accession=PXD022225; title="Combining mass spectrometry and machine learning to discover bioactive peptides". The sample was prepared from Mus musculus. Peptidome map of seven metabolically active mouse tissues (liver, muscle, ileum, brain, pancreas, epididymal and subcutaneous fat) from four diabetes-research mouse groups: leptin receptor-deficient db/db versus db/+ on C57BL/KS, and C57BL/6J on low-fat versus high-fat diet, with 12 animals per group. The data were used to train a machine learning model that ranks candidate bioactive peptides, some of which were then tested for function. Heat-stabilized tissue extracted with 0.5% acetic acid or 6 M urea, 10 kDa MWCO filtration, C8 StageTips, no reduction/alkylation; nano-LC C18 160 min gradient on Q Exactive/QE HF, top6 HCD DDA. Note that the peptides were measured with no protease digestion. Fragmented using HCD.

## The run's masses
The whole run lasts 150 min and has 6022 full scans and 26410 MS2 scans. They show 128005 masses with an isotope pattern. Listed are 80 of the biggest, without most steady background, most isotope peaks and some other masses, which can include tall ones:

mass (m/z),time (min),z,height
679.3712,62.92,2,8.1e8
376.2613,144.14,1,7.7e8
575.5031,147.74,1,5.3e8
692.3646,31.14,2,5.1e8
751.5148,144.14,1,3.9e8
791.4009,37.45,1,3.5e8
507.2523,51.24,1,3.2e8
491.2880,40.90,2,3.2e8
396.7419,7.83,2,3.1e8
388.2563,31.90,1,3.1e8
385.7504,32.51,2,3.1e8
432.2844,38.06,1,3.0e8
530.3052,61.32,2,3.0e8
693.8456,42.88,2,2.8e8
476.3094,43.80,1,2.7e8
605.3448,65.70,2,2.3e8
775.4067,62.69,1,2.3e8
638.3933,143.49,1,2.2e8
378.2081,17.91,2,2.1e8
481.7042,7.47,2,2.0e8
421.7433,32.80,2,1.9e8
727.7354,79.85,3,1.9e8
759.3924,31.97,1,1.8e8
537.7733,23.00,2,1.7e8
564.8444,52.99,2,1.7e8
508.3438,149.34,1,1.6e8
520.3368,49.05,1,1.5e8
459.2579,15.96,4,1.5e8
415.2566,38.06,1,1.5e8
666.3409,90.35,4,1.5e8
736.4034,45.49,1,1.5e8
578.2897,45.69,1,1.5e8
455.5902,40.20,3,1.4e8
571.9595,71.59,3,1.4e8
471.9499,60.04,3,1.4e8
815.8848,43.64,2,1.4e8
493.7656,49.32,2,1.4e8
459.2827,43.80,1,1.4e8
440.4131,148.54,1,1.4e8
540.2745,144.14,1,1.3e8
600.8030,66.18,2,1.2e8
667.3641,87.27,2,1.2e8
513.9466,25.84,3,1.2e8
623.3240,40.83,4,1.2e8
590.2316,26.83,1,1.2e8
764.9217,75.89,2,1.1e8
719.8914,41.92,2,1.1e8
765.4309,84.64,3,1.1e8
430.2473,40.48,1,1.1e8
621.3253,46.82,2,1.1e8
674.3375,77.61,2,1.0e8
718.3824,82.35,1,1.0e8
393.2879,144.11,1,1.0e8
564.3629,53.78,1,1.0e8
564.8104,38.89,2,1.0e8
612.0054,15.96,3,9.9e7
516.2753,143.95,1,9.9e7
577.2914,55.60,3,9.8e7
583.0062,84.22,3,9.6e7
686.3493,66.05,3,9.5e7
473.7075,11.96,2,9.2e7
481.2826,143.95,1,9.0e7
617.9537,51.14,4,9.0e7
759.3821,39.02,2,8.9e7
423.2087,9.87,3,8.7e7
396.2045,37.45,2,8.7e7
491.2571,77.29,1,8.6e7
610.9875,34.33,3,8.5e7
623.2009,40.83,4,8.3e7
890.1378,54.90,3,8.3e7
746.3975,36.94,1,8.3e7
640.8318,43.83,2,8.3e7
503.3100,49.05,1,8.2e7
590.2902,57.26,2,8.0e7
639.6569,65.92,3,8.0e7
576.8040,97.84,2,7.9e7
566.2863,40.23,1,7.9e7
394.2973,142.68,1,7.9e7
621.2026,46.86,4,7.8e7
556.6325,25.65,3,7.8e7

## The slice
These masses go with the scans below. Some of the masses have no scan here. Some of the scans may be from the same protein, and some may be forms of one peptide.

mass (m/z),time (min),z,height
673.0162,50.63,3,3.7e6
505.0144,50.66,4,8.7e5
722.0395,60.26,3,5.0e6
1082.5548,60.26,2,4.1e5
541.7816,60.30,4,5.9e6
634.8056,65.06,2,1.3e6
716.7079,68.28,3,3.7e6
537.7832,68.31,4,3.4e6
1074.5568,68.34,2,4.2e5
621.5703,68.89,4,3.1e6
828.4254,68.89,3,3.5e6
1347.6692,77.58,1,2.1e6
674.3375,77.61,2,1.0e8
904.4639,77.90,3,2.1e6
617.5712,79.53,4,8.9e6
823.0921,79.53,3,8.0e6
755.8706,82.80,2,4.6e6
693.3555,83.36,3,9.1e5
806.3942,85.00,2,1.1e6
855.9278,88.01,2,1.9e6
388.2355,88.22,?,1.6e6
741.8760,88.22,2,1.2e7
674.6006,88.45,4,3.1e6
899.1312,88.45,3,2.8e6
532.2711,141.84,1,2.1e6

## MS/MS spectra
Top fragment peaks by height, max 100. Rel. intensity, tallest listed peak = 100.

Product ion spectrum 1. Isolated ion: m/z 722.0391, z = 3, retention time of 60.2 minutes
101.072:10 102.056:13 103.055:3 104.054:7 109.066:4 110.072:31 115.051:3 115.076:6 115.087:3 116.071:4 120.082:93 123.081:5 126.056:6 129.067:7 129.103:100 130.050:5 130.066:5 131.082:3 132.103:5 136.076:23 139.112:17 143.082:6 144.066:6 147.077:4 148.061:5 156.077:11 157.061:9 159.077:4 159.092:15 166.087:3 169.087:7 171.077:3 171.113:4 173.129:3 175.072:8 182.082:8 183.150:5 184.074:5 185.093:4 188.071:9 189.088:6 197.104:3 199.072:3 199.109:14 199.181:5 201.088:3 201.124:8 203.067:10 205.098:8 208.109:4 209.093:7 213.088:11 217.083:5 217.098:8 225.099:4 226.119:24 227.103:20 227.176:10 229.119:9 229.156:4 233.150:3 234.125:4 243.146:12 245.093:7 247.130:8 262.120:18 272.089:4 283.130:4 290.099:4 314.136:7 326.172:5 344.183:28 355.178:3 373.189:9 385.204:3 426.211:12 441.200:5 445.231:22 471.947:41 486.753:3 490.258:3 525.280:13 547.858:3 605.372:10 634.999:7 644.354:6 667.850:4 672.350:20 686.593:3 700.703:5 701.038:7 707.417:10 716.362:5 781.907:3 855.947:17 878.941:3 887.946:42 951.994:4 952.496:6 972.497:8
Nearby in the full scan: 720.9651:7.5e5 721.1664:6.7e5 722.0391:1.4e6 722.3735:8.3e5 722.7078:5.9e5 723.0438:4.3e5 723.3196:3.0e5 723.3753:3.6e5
Top hit: FNKPDIDAWELRKGM(ox)NTL, probability 90%
Ion assignments: immonium E 102.06, immonium M 104.05, immonium F 120.08, y1 132.10, immonium W 159.09, y2 233.15, a2 234.13, b2-NH3 245.09, b2 262.12, int(PDI) 326.17, b3-NH3 373.19, int(PDID) 441.20, y16³⁺ 635.00, y11²⁺ 667.85, precursor-CH4SO³⁺ 700.70, precursor-CH4SO³⁺ iso1 701.04, precursor-NH3³⁺ 716.36, y13²⁺ 781.91, y15-CH4SO²⁺ 855.95, y15-H2O²⁺ 878.94, y15²⁺ 887.95, y16²⁺ 951.99, y16²⁺ iso1 952.50

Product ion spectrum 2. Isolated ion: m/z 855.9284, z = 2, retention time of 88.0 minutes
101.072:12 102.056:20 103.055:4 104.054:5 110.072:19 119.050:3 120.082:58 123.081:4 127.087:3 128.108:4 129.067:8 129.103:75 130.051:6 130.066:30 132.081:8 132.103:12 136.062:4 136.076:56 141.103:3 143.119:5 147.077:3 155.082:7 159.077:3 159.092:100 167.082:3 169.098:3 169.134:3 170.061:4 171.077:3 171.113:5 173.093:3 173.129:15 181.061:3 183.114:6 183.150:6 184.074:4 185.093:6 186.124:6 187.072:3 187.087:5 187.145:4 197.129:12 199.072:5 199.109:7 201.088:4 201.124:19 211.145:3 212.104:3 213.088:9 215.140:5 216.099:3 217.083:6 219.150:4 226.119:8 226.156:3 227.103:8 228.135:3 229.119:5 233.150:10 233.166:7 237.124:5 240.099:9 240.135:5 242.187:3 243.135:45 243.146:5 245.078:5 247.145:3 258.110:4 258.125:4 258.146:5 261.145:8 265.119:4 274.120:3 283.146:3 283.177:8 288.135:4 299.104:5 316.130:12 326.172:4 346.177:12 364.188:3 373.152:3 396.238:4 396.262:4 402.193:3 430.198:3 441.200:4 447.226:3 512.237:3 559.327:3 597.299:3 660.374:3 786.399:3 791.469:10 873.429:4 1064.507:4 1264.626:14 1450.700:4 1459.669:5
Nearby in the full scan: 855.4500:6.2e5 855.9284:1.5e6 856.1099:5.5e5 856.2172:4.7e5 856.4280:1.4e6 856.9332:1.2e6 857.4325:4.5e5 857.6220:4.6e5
Top hit: VTYFNKPDIDAWEL, probability 90%
Ion assignments: immonium E 102.06, immonium F 120.08, y1 132.10, immonium Y 136.08, immonium W 159.09, a2 173.13, b2-H2O 183.11, b2 201.12, y2-H2O 243.14, y2 261.15, int(PDI) 326.17, b3-H2O 346.18, b3 364.19, int(DAW) 373.15, int(PDID) 441.20, y3 447.23, int(PDIDA) 512.24, b10²⁺ 597.30, b11 1264.63, b12 1450.70

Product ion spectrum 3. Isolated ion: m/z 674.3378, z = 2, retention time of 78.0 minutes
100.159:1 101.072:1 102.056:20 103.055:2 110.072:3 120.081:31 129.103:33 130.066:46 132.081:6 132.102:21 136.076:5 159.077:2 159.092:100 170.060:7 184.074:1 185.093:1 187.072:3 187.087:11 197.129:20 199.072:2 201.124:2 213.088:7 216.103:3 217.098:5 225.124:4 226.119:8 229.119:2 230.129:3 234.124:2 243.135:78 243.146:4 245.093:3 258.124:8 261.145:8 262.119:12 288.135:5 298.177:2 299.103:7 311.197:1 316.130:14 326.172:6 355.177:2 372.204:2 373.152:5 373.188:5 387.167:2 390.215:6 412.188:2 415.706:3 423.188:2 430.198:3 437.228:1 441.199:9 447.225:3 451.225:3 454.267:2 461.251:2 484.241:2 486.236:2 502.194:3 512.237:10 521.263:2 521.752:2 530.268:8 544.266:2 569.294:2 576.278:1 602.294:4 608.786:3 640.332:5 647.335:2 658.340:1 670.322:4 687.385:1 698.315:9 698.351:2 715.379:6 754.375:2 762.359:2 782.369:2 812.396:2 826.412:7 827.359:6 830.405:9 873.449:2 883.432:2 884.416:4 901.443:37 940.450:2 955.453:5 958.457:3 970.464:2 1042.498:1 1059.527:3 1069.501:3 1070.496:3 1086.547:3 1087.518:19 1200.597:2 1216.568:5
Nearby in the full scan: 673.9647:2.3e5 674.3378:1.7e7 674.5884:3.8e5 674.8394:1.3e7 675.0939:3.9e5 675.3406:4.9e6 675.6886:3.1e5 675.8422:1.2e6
Relative to scan 2, this peptide measures about 363.18 Da lighter. Recurring here: scan 2's y1, y2 and y3. Shifted by that mass, divided by the ion's charge: scan 2's b10²⁺ to 415.71 (b7²⁺ here), b11 to 901.44 (b8 here), b12 to 1087.52 (b9 here).
Top hit: FNKPDIDAWEL, probability 99%
Ion assignments: immonium E 102.06, immonium F 120.08, y1 132.10, int(DA-CO) 159.08, immonium W 159.09, int(PD-CO) 185.09, int(DA) 187.07, int(DI-CO) 201.12, int(PD) 213.09, int(DI) 229.12, int(AW-CO) 230.13, a2 234.12, y2-H2O 243.14, int(NK) 243.15, b2-NH3 245.09, int(AW) 258.12, y2 261.15, b2 262.12, int(WE-CO) 288.14, int(WE) 316.13, int(PDI) 326.17, b3-H2O 372.20, int(DAW) 373.15, b3-NH3 373.19, int(AWE) 387.17, b3 390.22, b7²⁺ 415.71, int(PDID) 441.20, y3 447.23, b8²⁺ 451.23, int(KPDI) 454.27, int(IDAW) 486.24, int(DAWE) 502.19, int(PDIDA) 512.24, b9²⁺ 544.27, b5 602.29, b10²⁺ 608.79, a6 687.39, int(PDIDAW) 698.32, b6-NH3 698.35, b6 715.38, b7-H2O 812.40, b7 830.41, a8 873.45, b8-H2O 883.43, b8-NH3 884.42, b8 901.44, y8-H2O 940.45, y8 958.46, a9 1059.53, b9-NH3 1070.50, y9 1086.55, b9 1087.52, y10 1200.60, b10 1216.57

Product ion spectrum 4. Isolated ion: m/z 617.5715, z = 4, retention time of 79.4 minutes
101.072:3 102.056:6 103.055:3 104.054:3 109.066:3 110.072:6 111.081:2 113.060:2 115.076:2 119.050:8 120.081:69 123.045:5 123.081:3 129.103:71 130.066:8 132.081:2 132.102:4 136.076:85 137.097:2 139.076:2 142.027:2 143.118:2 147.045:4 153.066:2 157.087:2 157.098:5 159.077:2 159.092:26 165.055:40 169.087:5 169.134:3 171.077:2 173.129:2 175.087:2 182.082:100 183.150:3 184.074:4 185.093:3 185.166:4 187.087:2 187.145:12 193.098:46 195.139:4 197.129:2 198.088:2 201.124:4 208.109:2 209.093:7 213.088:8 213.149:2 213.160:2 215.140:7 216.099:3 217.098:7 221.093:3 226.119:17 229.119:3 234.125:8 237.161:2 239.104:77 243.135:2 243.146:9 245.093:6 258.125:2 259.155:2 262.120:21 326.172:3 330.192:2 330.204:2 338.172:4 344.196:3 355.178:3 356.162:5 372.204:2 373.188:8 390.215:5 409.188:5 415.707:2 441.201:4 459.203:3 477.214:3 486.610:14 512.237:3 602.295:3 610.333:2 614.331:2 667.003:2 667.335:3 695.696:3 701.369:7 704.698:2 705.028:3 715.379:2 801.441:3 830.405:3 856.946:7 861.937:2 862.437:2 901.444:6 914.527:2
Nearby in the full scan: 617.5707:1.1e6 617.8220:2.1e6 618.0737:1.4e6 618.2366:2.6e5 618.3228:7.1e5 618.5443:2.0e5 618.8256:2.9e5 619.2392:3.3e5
Against scan 3, this peptide measures about 1119.60 Da heavier. Recurring here: that scan's b2, b3, b5, b6, b7, b7²⁺ and b8.
Top hit: FNKPDIDAWELRKGMNTLVGY, probability 90%
Ion assignments: immonium E 102.06, immonium M 104.05, immonium F 120.08, int(VG-CO) 129.10, immonium Y 136.08, int(VG) 157.10, immonium W 159.09, y1 182.08, int(PD-CO) 185.09, int(LV-CO) 185.17, int(TL-CO) 187.15, int(TL-H2O) 197.13, int(NT-H2O) 198.09, int(DI-CO) 201.12, int(PD) 213.09, int(LV) 213.16, int(TL) 215.14, int(NT) 216.10, y2-H2O 221.09, int(DI) 229.12, a2 234.13, y2 239.10, int(EL) 243.14, int(NK) 243.15, b2-NH3 245.09, int(AW) 258.13, b2 262.12, int(PDI) 326.17, y3 338.17, b3-H2O 372.20, b3-NH3 373.19, b3 390.22, b7²⁺ 415.71, int(PDID) 441.20, int(PDIDA) 512.24, b5 602.30, b6 715.38, b7 830.41, b8 901.44

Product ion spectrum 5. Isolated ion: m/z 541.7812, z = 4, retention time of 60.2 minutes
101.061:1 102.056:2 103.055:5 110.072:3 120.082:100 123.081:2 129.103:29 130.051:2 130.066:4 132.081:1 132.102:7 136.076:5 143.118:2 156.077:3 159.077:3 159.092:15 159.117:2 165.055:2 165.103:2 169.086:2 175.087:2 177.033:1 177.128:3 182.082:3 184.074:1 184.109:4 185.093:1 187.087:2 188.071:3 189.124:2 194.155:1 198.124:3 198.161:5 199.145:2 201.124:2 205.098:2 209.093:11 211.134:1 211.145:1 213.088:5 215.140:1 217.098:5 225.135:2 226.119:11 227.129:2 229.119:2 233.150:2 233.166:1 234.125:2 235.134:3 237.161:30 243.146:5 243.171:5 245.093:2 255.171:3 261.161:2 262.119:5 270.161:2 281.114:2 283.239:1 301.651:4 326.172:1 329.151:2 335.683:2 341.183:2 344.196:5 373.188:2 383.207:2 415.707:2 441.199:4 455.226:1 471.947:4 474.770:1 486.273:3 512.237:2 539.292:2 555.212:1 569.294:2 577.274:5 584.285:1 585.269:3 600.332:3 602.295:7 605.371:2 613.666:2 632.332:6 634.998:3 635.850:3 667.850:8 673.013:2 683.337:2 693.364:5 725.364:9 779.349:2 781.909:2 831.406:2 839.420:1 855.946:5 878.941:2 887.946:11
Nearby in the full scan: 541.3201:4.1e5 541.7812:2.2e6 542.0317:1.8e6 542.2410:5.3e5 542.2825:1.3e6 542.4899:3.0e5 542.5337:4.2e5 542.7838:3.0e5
Same neutral mass as scan 1, in a different charge state and at about the same time. Recurring here: that scan's b2, y1, y2, y11²⁺, y13²⁺, y15²⁺ and y16³⁺.
Top hit: FNKPDIDAWELRKGM(ox)NTL, probability 99%
Ion assignments: immonium E 102.06, immonium F 120.08, y1 132.10, immonium W 159.09, int(PD-CO) 185.09, int(DI-CO) 201.12, int(PD) 213.09, y2-H2O 215.14, int(DI) 229.12, y2 233.15, a2 234.13, b4-H2O²⁺ 235.13, int(NK) 243.15, b2-NH3 245.09, b2 262.12, b5²⁺ 301.65, int(PDI) 326.17, int(KPD) 341.18, b3-NH3 373.19, b7²⁺ 415.71, int(PDID) 441.20, int(NKPD) 455.23, y8²⁺ 474.77, int(PDIDA) 512.24, y9²⁺ 539.29, b5-H2O 584.29, b5-NH3 585.27, y10-CH4SO²⁺ 600.33, b5 602.30, y10²⁺ 632.33, y16³⁺ 635.00, y11-CH4SO²⁺ 635.85, y11²⁺ 667.85, y17³⁺ 673.01, y12-CH4SO²⁺ 693.36, y12²⁺ 725.36, y13²⁺ 781.91, y14²⁺ 839.42, y15-CH4SO²⁺ 855.95, y15-H2O²⁺ 878.94, y15²⁺ 887.95

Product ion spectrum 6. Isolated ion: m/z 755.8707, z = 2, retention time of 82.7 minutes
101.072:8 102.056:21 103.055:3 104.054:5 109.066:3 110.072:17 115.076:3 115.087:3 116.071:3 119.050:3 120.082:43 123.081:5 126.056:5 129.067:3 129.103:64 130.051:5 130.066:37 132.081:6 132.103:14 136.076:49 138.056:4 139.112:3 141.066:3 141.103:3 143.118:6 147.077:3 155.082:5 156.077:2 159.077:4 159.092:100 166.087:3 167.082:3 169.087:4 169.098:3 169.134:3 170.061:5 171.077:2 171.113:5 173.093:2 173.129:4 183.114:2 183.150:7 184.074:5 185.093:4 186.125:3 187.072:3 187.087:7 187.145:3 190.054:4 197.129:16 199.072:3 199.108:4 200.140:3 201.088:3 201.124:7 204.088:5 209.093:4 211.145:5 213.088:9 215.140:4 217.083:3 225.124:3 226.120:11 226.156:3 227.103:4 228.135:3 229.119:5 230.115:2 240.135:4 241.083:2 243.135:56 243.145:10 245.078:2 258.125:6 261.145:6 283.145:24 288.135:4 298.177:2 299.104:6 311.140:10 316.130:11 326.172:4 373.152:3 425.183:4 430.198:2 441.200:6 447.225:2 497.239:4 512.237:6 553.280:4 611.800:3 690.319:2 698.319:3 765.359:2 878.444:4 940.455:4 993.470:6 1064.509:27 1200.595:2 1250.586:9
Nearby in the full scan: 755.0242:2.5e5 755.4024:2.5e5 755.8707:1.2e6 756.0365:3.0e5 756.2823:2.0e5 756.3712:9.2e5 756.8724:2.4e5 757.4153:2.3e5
Against scan 3, the neutral mass is about 163.07 Da heavier. The peaks in common include scan 3's y1, y2, y3 and y10. Moved by the same mass: that scan's b2 to 425.18 (b3 here), b3 to 553.28 (b4 here), b5 to 765.36 (b6 here), b6 to 878.44 (b7 here), b7 to 993.47 (b8 here).
Top hit: YFNKPDIDAWEL, probability 99%
Ion assignments: immonium E 102.06, immonium F 120.08, y1 132.10, immonium Y 136.08, int(DA-CO) 159.08, immonium W 159.09, int(PD-CO) 185.09, int(DA) 187.07, int(DI-CO) 201.12, int(PD) 213.09, int(KP) 226.16, int(DI) 229.12, y2-H2O 243.14, int(NK) 243.15, int(AW) 258.13, y2 261.15, a2 283.15, int(WE-CO) 288.14, b2 311.14, int(WE) 316.13, int(PDI) 326.17, int(DAW) 373.15, b3 425.18, int(PDID) 441.20, y3 447.23, b8²⁺ 497.24, int(PDIDA) 512.24, b4 553.28, b11²⁺ 690.32, int(PDIDAW) 698.32, b6 765.36, b7 878.44, b8 993.47, b9 1064.51, y10 1200.60, b10 1250.59

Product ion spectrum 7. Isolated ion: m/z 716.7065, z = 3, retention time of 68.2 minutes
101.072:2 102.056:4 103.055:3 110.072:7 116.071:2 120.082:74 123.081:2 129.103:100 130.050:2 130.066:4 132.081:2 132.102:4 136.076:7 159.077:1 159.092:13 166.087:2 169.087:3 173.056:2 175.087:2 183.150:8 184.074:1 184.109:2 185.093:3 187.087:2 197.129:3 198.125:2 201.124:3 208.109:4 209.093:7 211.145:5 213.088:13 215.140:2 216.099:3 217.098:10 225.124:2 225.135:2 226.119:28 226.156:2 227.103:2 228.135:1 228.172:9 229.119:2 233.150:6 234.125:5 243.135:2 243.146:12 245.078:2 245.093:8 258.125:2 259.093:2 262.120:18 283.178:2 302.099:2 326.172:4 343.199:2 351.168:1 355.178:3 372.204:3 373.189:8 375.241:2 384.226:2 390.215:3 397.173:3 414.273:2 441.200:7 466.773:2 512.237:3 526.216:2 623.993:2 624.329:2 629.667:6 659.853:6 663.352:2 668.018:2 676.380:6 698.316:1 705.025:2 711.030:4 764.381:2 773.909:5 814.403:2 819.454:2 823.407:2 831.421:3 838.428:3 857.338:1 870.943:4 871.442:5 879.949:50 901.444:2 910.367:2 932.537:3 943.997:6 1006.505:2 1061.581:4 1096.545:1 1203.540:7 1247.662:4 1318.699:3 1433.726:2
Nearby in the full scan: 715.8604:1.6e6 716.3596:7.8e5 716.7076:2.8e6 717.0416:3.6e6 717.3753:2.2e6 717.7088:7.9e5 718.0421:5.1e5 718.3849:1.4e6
Compared with scan 1, the neutral mass is about 16.00 Da lighter. Recurring here: that scan's b2, y1 and y2. Shifted by that mass, divided by the ion's charge: that scan's y11²⁺ to 659.85, y13²⁺ to 773.91, y15²⁺ to 879.95, y16²⁺ to 944.00, y16³⁺ to 629.67.
Top hit: FNKPDIDAWELRKGMNTL, probability 99%
Ion assignments: immonium E 102.06, immonium F 120.08, y1 132.10, immonium W 159.09, int(PD-CO) 185.09, int(DI-CO) 201.12, int(PD) 213.09, y2-H2O 215.14, int(NT) 216.10, int(EL-H2O) 225.12, int(KP) 226.16, int(DI) 229.12, y2 233.15, a2 234.13, int(EL) 243.14, int(NK) 243.15, b2-NH3 245.09, int(AW) 258.13, b2 262.12, int(PDI) 326.17, b3-H2O 372.20, b3-NH3 373.19, b3 390.22, int(PDID) 441.20, y8²⁺ 466.77, int(PDIDA) 512.24, y10²⁺ 624.33, y16³⁺ 629.67, y11²⁺ 659.85, y6 663.35, int(PDIDAW) 698.32, precursor-NH3³⁺ 711.03, y13²⁺ 773.91, y7 819.45, y14²⁺ 831.42, y15-H2O²⁺ 870.94, y15-NH3²⁺ 871.44, y15²⁺ 879.95, b8 901.44, y8 932.54, y16²⁺ 944.00, y9 1061.58, y10 1247.66, y11 1318.70, y12 1433.73

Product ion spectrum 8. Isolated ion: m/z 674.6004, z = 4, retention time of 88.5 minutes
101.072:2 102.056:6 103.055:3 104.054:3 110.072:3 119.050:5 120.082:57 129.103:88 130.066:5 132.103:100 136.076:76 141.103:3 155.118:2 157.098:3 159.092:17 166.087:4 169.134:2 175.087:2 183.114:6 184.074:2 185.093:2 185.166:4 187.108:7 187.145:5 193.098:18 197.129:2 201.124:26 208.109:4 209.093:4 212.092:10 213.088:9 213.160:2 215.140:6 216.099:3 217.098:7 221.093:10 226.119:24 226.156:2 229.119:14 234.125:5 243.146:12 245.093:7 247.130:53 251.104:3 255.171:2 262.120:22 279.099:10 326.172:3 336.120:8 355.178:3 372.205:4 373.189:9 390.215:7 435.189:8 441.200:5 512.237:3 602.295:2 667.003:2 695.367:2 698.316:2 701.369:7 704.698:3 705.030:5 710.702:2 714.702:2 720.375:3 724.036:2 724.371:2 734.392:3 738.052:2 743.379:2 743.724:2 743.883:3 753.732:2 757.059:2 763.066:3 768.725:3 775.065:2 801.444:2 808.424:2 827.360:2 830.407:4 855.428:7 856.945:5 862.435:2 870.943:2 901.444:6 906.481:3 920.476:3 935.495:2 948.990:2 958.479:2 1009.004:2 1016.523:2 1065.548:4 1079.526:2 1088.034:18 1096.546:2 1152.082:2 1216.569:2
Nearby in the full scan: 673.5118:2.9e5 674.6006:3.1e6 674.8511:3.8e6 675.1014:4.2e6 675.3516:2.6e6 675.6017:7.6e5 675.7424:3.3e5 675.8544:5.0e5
Against scan 4, this peptide measures about 228.12 Da heavier. Recurring here: scan 4's b2, b3, b5, b7 and b8.
Top hit: FNKPDIDAWELRKGMNTLVGYDL, probability 99%
Ion assignments: immonium E 102.06, immonium M 104.05, immonium F 120.08, int(VG-CO) 129.10, y1 132.10, immonium Y 136.08, int(VG) 157.10, immonium W 159.09, int(PD-CO) 185.09, int(LV-CO) 185.17, int(TL-CO) 187.15, int(GY-CO) 193.10, int(TL-H2O) 197.13, int(PD) 213.09, int(LV) 213.16, int(TL) 215.14, int(NT) 216.10, int(GY) 221.09, int(KP) 226.16, y2-H2O 229.12, a2 234.13, int(NK) 243.15, b2-NH3 245.09, y2 247.13, int(YD-CO) 251.10, b2 262.12, int(YD) 279.10, int(PDI) 326.17, int(GYD) 336.12, b3-H2O 372.21, b3-NH3 373.19, b3 390.22, int(VGYD) 435.19, int(PDID) 441.20, int(PDIDA) 512.24, b5 602.30, int(PDIDAW) 698.32, b18³⁺ 710.70, b12²⁺ 743.38, b19³⁺ 743.72, b12²⁺ iso1 743.88, b7 830.41, b22³⁺ 855.43, b8 901.44, b16²⁺ 958.48, b17²⁺ 1009.00, b18²⁺ 1065.55, y19-NH3²⁺ 1096.55, b10 1216.57

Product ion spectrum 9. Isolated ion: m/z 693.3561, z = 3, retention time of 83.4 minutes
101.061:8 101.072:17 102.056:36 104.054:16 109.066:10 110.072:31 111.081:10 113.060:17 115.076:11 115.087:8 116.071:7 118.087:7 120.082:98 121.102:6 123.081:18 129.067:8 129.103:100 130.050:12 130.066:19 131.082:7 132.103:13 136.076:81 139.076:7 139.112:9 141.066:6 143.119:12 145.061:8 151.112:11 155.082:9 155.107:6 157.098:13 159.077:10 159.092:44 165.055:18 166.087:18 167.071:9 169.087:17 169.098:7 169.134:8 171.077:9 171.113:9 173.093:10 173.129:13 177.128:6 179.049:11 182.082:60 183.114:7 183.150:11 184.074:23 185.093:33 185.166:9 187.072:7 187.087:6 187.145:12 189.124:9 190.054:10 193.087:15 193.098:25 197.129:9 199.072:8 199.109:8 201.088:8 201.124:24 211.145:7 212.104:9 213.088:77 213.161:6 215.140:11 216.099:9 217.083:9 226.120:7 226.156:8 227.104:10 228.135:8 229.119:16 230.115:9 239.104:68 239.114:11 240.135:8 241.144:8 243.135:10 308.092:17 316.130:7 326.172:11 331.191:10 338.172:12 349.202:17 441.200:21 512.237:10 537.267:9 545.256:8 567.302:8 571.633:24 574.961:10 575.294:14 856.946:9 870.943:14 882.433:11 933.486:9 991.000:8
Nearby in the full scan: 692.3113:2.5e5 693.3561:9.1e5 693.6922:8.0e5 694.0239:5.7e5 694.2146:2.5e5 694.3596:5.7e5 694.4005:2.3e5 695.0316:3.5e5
Against scan 4, the neutral mass is about 389.21 Da lighter. Recurring here: scan 4's y1, y2 and y3. Shifted by that mass: scan 4's b5 to 213.09 (b2 here), b6 to 326.17 (b3 here), b7 to 441.20 (b4 here), b8 to 512.24 (b5 here).
Top hit: PDIDAWELRKGMNTLVGY, probability 90%
Ion assignments: immonium E 102.06, immonium M 104.05, immonium Y 136.08, immonium W 159.09, y1 182.08, a2 185.09, b2 213.09, y2 239.10, b3 326.17, y3 338.17, b4 441.20, b5 512.24, b15²⁺ 870.94, y16²⁺ 933.49, y17²⁺ 991.00

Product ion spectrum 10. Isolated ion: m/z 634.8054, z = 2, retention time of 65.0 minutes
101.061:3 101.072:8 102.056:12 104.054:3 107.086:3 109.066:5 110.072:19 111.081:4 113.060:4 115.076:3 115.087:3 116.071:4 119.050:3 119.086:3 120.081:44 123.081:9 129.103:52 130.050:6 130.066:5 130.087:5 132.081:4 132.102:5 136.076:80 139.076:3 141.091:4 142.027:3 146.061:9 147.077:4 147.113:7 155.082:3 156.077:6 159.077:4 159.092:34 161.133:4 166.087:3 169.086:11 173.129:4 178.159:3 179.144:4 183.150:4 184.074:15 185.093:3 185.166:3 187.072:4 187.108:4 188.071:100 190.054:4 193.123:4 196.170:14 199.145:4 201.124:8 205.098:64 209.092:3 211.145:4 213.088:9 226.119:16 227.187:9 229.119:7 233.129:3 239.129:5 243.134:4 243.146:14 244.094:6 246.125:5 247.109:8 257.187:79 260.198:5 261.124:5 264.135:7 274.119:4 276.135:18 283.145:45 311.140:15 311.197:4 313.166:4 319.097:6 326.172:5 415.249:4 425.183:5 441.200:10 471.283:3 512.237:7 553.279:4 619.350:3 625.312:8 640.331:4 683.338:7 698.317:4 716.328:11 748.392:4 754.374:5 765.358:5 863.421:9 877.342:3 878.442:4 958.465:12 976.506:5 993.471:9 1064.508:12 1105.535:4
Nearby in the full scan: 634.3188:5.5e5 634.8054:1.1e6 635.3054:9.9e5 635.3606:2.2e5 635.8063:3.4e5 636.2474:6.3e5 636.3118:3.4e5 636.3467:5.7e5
Compared with scan 6, this peptide measures about 242.13 Da lighter. Recurring here: that scan's b2, b3, b4, b6, b7, b8 and b9. Shifted by that mass: scan 6's y3 to 205.10 (y1 here), y10 to 958.47 (y8 here).
Top hit: YFNKPDIDAW, probability 99%
Ion assignments: immonium F 120.08, immonium Y 136.08, immonium W 159.09, y1 205.10, y2 276.14, a2 283.15, b2 311.14, int(PDI) 326.17, b3 425.18, int(PDID) 441.20, int(PDIDA) 512.24, b4 553.28, y6-H2O 698.32, y6 716.33, b6 765.36, b7 878.44, y8 958.47, b8 993.47, b9 1064.51, y9 1105.54

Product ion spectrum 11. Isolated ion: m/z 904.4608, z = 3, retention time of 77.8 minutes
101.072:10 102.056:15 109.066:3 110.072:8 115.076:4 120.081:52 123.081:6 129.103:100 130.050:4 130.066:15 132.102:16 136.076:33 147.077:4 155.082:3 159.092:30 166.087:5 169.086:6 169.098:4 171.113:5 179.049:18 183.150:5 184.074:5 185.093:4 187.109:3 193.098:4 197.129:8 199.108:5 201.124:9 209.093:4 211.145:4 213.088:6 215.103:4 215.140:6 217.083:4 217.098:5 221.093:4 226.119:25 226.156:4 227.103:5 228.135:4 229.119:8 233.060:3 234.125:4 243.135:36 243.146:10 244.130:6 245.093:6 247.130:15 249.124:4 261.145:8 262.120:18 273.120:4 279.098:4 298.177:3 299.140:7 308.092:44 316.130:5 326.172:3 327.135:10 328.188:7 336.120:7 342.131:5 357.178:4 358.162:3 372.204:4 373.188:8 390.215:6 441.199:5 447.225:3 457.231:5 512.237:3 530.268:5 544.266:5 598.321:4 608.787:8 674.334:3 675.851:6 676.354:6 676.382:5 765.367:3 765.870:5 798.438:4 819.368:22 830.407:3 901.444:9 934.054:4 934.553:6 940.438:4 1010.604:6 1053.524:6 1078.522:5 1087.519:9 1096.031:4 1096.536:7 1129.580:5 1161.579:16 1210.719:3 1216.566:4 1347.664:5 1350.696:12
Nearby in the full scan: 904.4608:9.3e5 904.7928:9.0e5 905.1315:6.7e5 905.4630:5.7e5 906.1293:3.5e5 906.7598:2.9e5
Against scan 8, the neutral mass is about 15.99 Da heavier. Shared peaks include that scan's b2, b3, b7, b8, b10, y1 and y2.
Top hit: FNKPDIDAWELRKGM(ox)NTLVGYDL, probability 90%
Ion assignments: immonium E 102.06, immonium F 120.08, y1 132.10, immonium Y 136.08, immonium W 159.09, y2-H2O 229.12, a2 234.13, b2-NH3 245.09, y2 247.13, b2 262.12, int(PDI) 326.17, int(GYD) 336.12, b3-H2O 372.20, b3-NH3 373.19, b3 390.22, int(PDID) 441.20, int(PDIDA) 512.24, b9²⁺ 544.27, b10²⁺ 608.79, b7 830.41, b8 901.44, b9 1087.52, y20-CH4SO²⁺ 1129.58, y20²⁺ 1161.58, b10 1216.57

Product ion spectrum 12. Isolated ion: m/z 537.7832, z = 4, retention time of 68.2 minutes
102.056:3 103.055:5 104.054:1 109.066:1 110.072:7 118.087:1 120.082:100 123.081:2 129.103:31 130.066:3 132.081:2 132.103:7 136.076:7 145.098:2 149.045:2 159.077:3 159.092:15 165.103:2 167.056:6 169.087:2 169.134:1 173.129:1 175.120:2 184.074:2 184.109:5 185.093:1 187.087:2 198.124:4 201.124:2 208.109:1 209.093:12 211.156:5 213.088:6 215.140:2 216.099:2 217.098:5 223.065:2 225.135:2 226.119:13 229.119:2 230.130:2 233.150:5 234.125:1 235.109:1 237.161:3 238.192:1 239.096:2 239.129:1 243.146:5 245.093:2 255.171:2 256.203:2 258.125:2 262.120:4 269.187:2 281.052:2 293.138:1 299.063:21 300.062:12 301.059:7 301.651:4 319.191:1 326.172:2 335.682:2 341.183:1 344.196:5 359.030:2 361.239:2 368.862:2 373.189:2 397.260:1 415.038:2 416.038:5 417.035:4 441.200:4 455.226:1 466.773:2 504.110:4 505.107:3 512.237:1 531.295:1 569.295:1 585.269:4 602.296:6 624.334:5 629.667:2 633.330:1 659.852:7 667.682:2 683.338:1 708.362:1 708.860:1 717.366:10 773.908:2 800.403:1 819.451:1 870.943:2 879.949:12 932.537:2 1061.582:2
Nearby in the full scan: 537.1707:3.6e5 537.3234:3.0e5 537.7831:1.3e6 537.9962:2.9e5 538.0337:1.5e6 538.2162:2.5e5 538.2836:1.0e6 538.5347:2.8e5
Same neutral mass as scan 7, in a different charge state and at about the same time. Shared peaks include that scan's y8, y8²⁺, y9, y10²⁺, y11²⁺, y13²⁺, y15²⁺ and y16³⁺.
Top hit: FNKPDIDAWELRKGMNTL, probability 99%
Ion assignments: immonium E 102.06, immonium M 104.05, immonium F 120.08, y1 132.10, immonium W 159.09, int(PD-CO) 185.09, int(DI-CO) 201.12, int(PD) 213.09, y2-H2O 215.14, int(NT) 216.10, int(DI) 229.12, int(AW-CO) 230.13, y2 233.15, a2 234.13, int(NK) 243.15, b2-NH3 245.09, int(AW) 258.13, b2 262.12, b5-NH3²⁺ 293.14, b5²⁺ 301.65, int(PDI) 326.17, int(KPD) 341.18, b3-NH3 373.19, int(PDID) 441.20, int(NKPD) 455.23, y8²⁺ 466.77, int(PDIDA) 512.24, y9²⁺ 531.30, b5-NH3 585.27, b5 602.30, y10²⁺ 624.33, y16³⁺ 629.67, y11²⁺ 659.85, y17³⁺ 667.68, y12-H2O²⁺ 708.36, y12-NH3²⁺ 708.86, y12²⁺ 717.37, y13²⁺ 773.91, y7 819.45, y15-H2O²⁺ 870.94, y15²⁺ 879.95, y8 932.54, y9 1061.58

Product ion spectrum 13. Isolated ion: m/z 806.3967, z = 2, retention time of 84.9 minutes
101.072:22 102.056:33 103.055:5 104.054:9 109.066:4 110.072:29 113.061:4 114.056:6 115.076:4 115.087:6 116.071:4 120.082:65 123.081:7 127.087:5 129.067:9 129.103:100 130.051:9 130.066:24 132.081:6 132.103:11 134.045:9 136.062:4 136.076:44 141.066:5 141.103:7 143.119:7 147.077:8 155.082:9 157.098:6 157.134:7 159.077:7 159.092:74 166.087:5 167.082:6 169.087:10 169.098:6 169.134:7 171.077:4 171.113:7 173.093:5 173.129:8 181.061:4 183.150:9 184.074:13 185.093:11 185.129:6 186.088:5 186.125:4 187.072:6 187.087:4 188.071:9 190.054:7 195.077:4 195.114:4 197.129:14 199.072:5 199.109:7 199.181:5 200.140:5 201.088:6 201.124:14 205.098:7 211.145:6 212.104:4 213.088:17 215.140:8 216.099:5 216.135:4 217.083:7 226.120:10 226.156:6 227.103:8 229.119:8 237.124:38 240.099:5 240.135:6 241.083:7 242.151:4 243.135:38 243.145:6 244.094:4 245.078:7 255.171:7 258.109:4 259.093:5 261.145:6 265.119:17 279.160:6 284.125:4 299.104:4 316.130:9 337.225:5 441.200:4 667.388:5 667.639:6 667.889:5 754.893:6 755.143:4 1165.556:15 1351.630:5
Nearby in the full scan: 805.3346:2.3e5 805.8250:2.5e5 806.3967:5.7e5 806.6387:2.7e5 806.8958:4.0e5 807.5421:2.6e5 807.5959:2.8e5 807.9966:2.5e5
Against scan 2, the neutral mass is about 99.06 Da lighter. Recurring here: that scan's y1 and y2. Moved by the same mass: that scan's b3 to 265.12 (b2 here), b11 to 1165.56 (b10 here), b12 to 1351.63 (b11 here).
Top hit: TYFNKPDIDAWEL, probability 90%
Ion assignments: immonium E 102.06, immonium F 120.08, y1 132.10, immonium Y 136.08, immonium W 159.09, a2 237.12, y2-H2O 243.14, y2 261.15, b2 265.12, int(PDID) 441.20, b10 1165.56, b11 1351.63

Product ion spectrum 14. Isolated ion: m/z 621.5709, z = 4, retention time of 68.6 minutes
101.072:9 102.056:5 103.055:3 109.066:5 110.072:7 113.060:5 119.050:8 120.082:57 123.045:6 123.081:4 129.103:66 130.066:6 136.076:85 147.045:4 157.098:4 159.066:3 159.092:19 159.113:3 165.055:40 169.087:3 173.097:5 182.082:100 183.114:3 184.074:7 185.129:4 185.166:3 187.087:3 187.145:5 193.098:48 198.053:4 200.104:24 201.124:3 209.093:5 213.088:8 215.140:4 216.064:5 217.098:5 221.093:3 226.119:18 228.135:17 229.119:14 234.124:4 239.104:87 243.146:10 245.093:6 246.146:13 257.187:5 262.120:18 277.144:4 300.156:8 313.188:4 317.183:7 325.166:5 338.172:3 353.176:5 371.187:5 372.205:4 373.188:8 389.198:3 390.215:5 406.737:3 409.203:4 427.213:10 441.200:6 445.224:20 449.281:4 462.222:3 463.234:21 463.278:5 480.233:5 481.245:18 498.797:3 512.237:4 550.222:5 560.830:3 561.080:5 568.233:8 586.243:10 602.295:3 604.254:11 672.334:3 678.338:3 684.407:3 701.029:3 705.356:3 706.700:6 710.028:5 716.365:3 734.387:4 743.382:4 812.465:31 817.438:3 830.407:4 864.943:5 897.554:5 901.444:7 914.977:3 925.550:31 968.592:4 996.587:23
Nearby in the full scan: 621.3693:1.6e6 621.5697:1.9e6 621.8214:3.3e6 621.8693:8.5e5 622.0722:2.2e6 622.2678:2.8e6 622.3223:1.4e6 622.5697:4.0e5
Against scan 4, the neutral mass is about 16.00 Da heavier. Recurring here: that scan's b2, b3, b5, b7, b8, y1, y2 and y3.
Top hit: FNKPDIDAWELRKGM(ox)NTLVGY, probability 99%
Ion assignments: immonium E 102.06, immonium F 120.08, immonium Y 136.08, immonium W 159.09, y1 182.08, y2-H2O 221.09, a2 234.12, y2 239.10, b2-NH3 245.09, b2 262.12, int(IDA) 300.16, y3 338.17, b3-H2O 372.21, b3-NH3 373.19, b3 390.22, int(PDID) 441.20, int(PDIDA) 512.24, b5 602.30, b17³⁺ 678.34, b12²⁺ 743.38, b7 830.41, b8 901.44

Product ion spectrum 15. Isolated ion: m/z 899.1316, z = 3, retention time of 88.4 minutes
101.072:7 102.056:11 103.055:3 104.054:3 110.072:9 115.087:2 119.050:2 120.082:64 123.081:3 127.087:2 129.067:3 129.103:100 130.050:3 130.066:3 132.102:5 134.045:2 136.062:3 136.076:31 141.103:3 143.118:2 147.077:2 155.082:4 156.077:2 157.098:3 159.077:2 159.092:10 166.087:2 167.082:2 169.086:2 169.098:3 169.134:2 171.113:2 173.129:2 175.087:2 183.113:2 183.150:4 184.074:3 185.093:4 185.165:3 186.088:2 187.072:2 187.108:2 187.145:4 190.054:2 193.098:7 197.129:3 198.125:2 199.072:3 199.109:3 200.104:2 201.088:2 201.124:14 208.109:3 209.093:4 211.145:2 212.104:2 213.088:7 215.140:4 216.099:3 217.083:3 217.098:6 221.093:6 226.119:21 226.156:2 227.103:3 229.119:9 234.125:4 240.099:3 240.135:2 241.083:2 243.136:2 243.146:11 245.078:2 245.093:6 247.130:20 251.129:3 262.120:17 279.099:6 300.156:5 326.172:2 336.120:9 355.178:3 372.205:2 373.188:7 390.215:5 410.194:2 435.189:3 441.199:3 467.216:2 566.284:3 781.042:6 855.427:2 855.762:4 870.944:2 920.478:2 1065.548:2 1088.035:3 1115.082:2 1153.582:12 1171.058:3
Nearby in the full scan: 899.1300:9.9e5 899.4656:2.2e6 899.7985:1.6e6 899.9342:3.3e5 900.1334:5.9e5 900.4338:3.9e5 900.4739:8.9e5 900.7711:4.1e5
The same neutral mass as scan 8, at another charge and at about the same time. Recurring here: that scan's b2, b3, b18²⁺, y1 and y2.
Top hit: FNKPDIDAWELRKGMNTLVGYDL, probability 90%
Ion assignments: immonium E 102.06, immonium M 104.05, immonium F 120.08, y1 132.10, immonium Y 136.08, immonium W 159.09, y2-H2O 229.12, a2 234.13, b2-NH3 245.09, y2 247.13, b2 262.12, int(IDA) 300.16, int(PDI) 326.17, int(GYD) 336.12, b3-H2O 372.21, b3-NH3 373.19, b3 390.22, y3 410.19, int(VGYD) 435.19, int(PDID) 441.20, y4 467.22, y5 566.28, b18²⁺ 1065.55, b19²⁺ 1115.08, y20²⁺ 1153.58

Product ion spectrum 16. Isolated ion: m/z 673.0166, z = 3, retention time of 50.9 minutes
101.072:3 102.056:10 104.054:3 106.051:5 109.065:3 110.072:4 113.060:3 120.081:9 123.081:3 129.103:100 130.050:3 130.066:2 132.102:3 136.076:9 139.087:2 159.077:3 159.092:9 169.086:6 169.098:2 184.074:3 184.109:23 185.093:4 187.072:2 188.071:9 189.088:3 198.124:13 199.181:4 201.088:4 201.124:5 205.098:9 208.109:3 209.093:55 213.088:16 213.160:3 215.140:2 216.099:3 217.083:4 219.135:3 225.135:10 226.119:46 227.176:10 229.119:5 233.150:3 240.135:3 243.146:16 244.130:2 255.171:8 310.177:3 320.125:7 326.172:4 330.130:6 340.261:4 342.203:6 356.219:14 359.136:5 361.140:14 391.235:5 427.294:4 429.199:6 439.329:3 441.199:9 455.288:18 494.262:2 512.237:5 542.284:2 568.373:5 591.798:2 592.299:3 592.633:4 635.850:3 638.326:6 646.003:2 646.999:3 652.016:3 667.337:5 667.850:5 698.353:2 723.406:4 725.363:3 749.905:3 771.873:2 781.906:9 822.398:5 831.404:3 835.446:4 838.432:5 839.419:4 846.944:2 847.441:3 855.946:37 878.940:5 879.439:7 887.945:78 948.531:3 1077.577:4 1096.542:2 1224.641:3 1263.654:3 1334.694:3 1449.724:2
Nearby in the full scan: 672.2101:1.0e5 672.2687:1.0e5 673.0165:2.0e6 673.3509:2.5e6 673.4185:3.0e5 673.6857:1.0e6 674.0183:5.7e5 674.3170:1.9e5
Compared with scan 1, the neutral mass is about 147.07 Da lighter. Shared peaks include scan 1's y1, y2, y11²⁺, y13²⁺ and y15²⁺.
Top hit: NKPDIDAWELRKGM(ox)NTL, probability 99%
Ion assignments: immonium E 102.06, immonium M 104.05, y1 132.10, immonium W 159.09, y2-H2O 215.14, b2-H2O 225.14, b2-NH3 226.12, y2 233.15, b2 243.15, int(PDI) 326.17, int(PDID) 441.20, int(PDIDA) 512.24, b10²⁺ 591.80, y15³⁺ 592.30, y15³⁺ iso1 592.63, y11-CH4SO²⁺ 635.85, precursor-NH3³⁺ 667.34, y11²⁺ 667.85, y12²⁺ 725.36, y13-CH4SO²⁺ 749.91, y13²⁺ 781.91, y7 835.45, y14²⁺ 839.42, y15-CH4SO²⁺ 855.95, y15-H2O²⁺ 878.94, y15-NH3²⁺ 879.44, y15²⁺ 887.95, y8 948.53, y9 1077.58, y10 1263.65, y11 1334.69, y12 1449.72

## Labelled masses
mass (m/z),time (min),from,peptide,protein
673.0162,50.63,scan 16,NKPDIDAWELRKGM(ox)NTL,Cox5a
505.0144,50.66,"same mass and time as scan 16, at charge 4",NKPDIDAWELRKGM(ox)NTL,Cox5a
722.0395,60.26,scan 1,FNKPDIDAWELRKGM(ox)NTL,Cox5a
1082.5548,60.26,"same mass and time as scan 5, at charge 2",FNKPDIDAWELRKGM(ox)NTL,Cox5a
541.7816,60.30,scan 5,FNKPDIDAWELRKGM(ox)NTL,Cox5a
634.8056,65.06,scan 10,YFNKPDIDAW,Cox5a
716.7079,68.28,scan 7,FNKPDIDAWELRKGMNTL,Cox5a
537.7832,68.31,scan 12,FNKPDIDAWELRKGMNTL,Cox5a
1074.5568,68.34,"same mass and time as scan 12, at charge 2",FNKPDIDAWELRKGMNTL,Cox5a
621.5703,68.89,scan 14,FNKPDIDAWELRKGM(ox)NTLVGY,Cox5a
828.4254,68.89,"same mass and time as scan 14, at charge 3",FNKPDIDAWELRKGM(ox)NTLVGY,Cox5a
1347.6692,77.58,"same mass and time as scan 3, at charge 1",FNKPDIDAWEL,Cox5a
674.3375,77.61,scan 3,FNKPDIDAWEL,Cox5a
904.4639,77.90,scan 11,FNKPDIDAWELRKGM(ox)NTLVGYDL,Cox5a
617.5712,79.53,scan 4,FNKPDIDAWELRKGMNTLVGY,Cox5a
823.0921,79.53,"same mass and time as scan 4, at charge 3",FNKPDIDAWELRKGMNTLVGY,Cox5a
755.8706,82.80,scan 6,YFNKPDIDAWEL,Cox5a
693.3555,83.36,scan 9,PDIDAWELRKGMNTLVGY,Cox5a
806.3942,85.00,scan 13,TYFNKPDIDAWEL,Cox5a
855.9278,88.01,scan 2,VTYFNKPDIDAWEL,Cox5a
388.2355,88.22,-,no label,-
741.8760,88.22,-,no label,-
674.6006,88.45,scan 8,FNKPDIDAWELRKGMNTLVGYDL,Cox5a
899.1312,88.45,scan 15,FNKPDIDAWELRKGMNTLVGYDL,Cox5a
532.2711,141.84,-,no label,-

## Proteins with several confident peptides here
- Scans 1, 2, 3, 4, 5, 6, 7, 8, 9, 10, 11, 12, 13, 14, 15 and 16: 10 peptides of Cytochrome c oxidase subunit 5A, mitochondrial (Cox5a, P12787). These scans cover residues 53-78 of its 146 residues.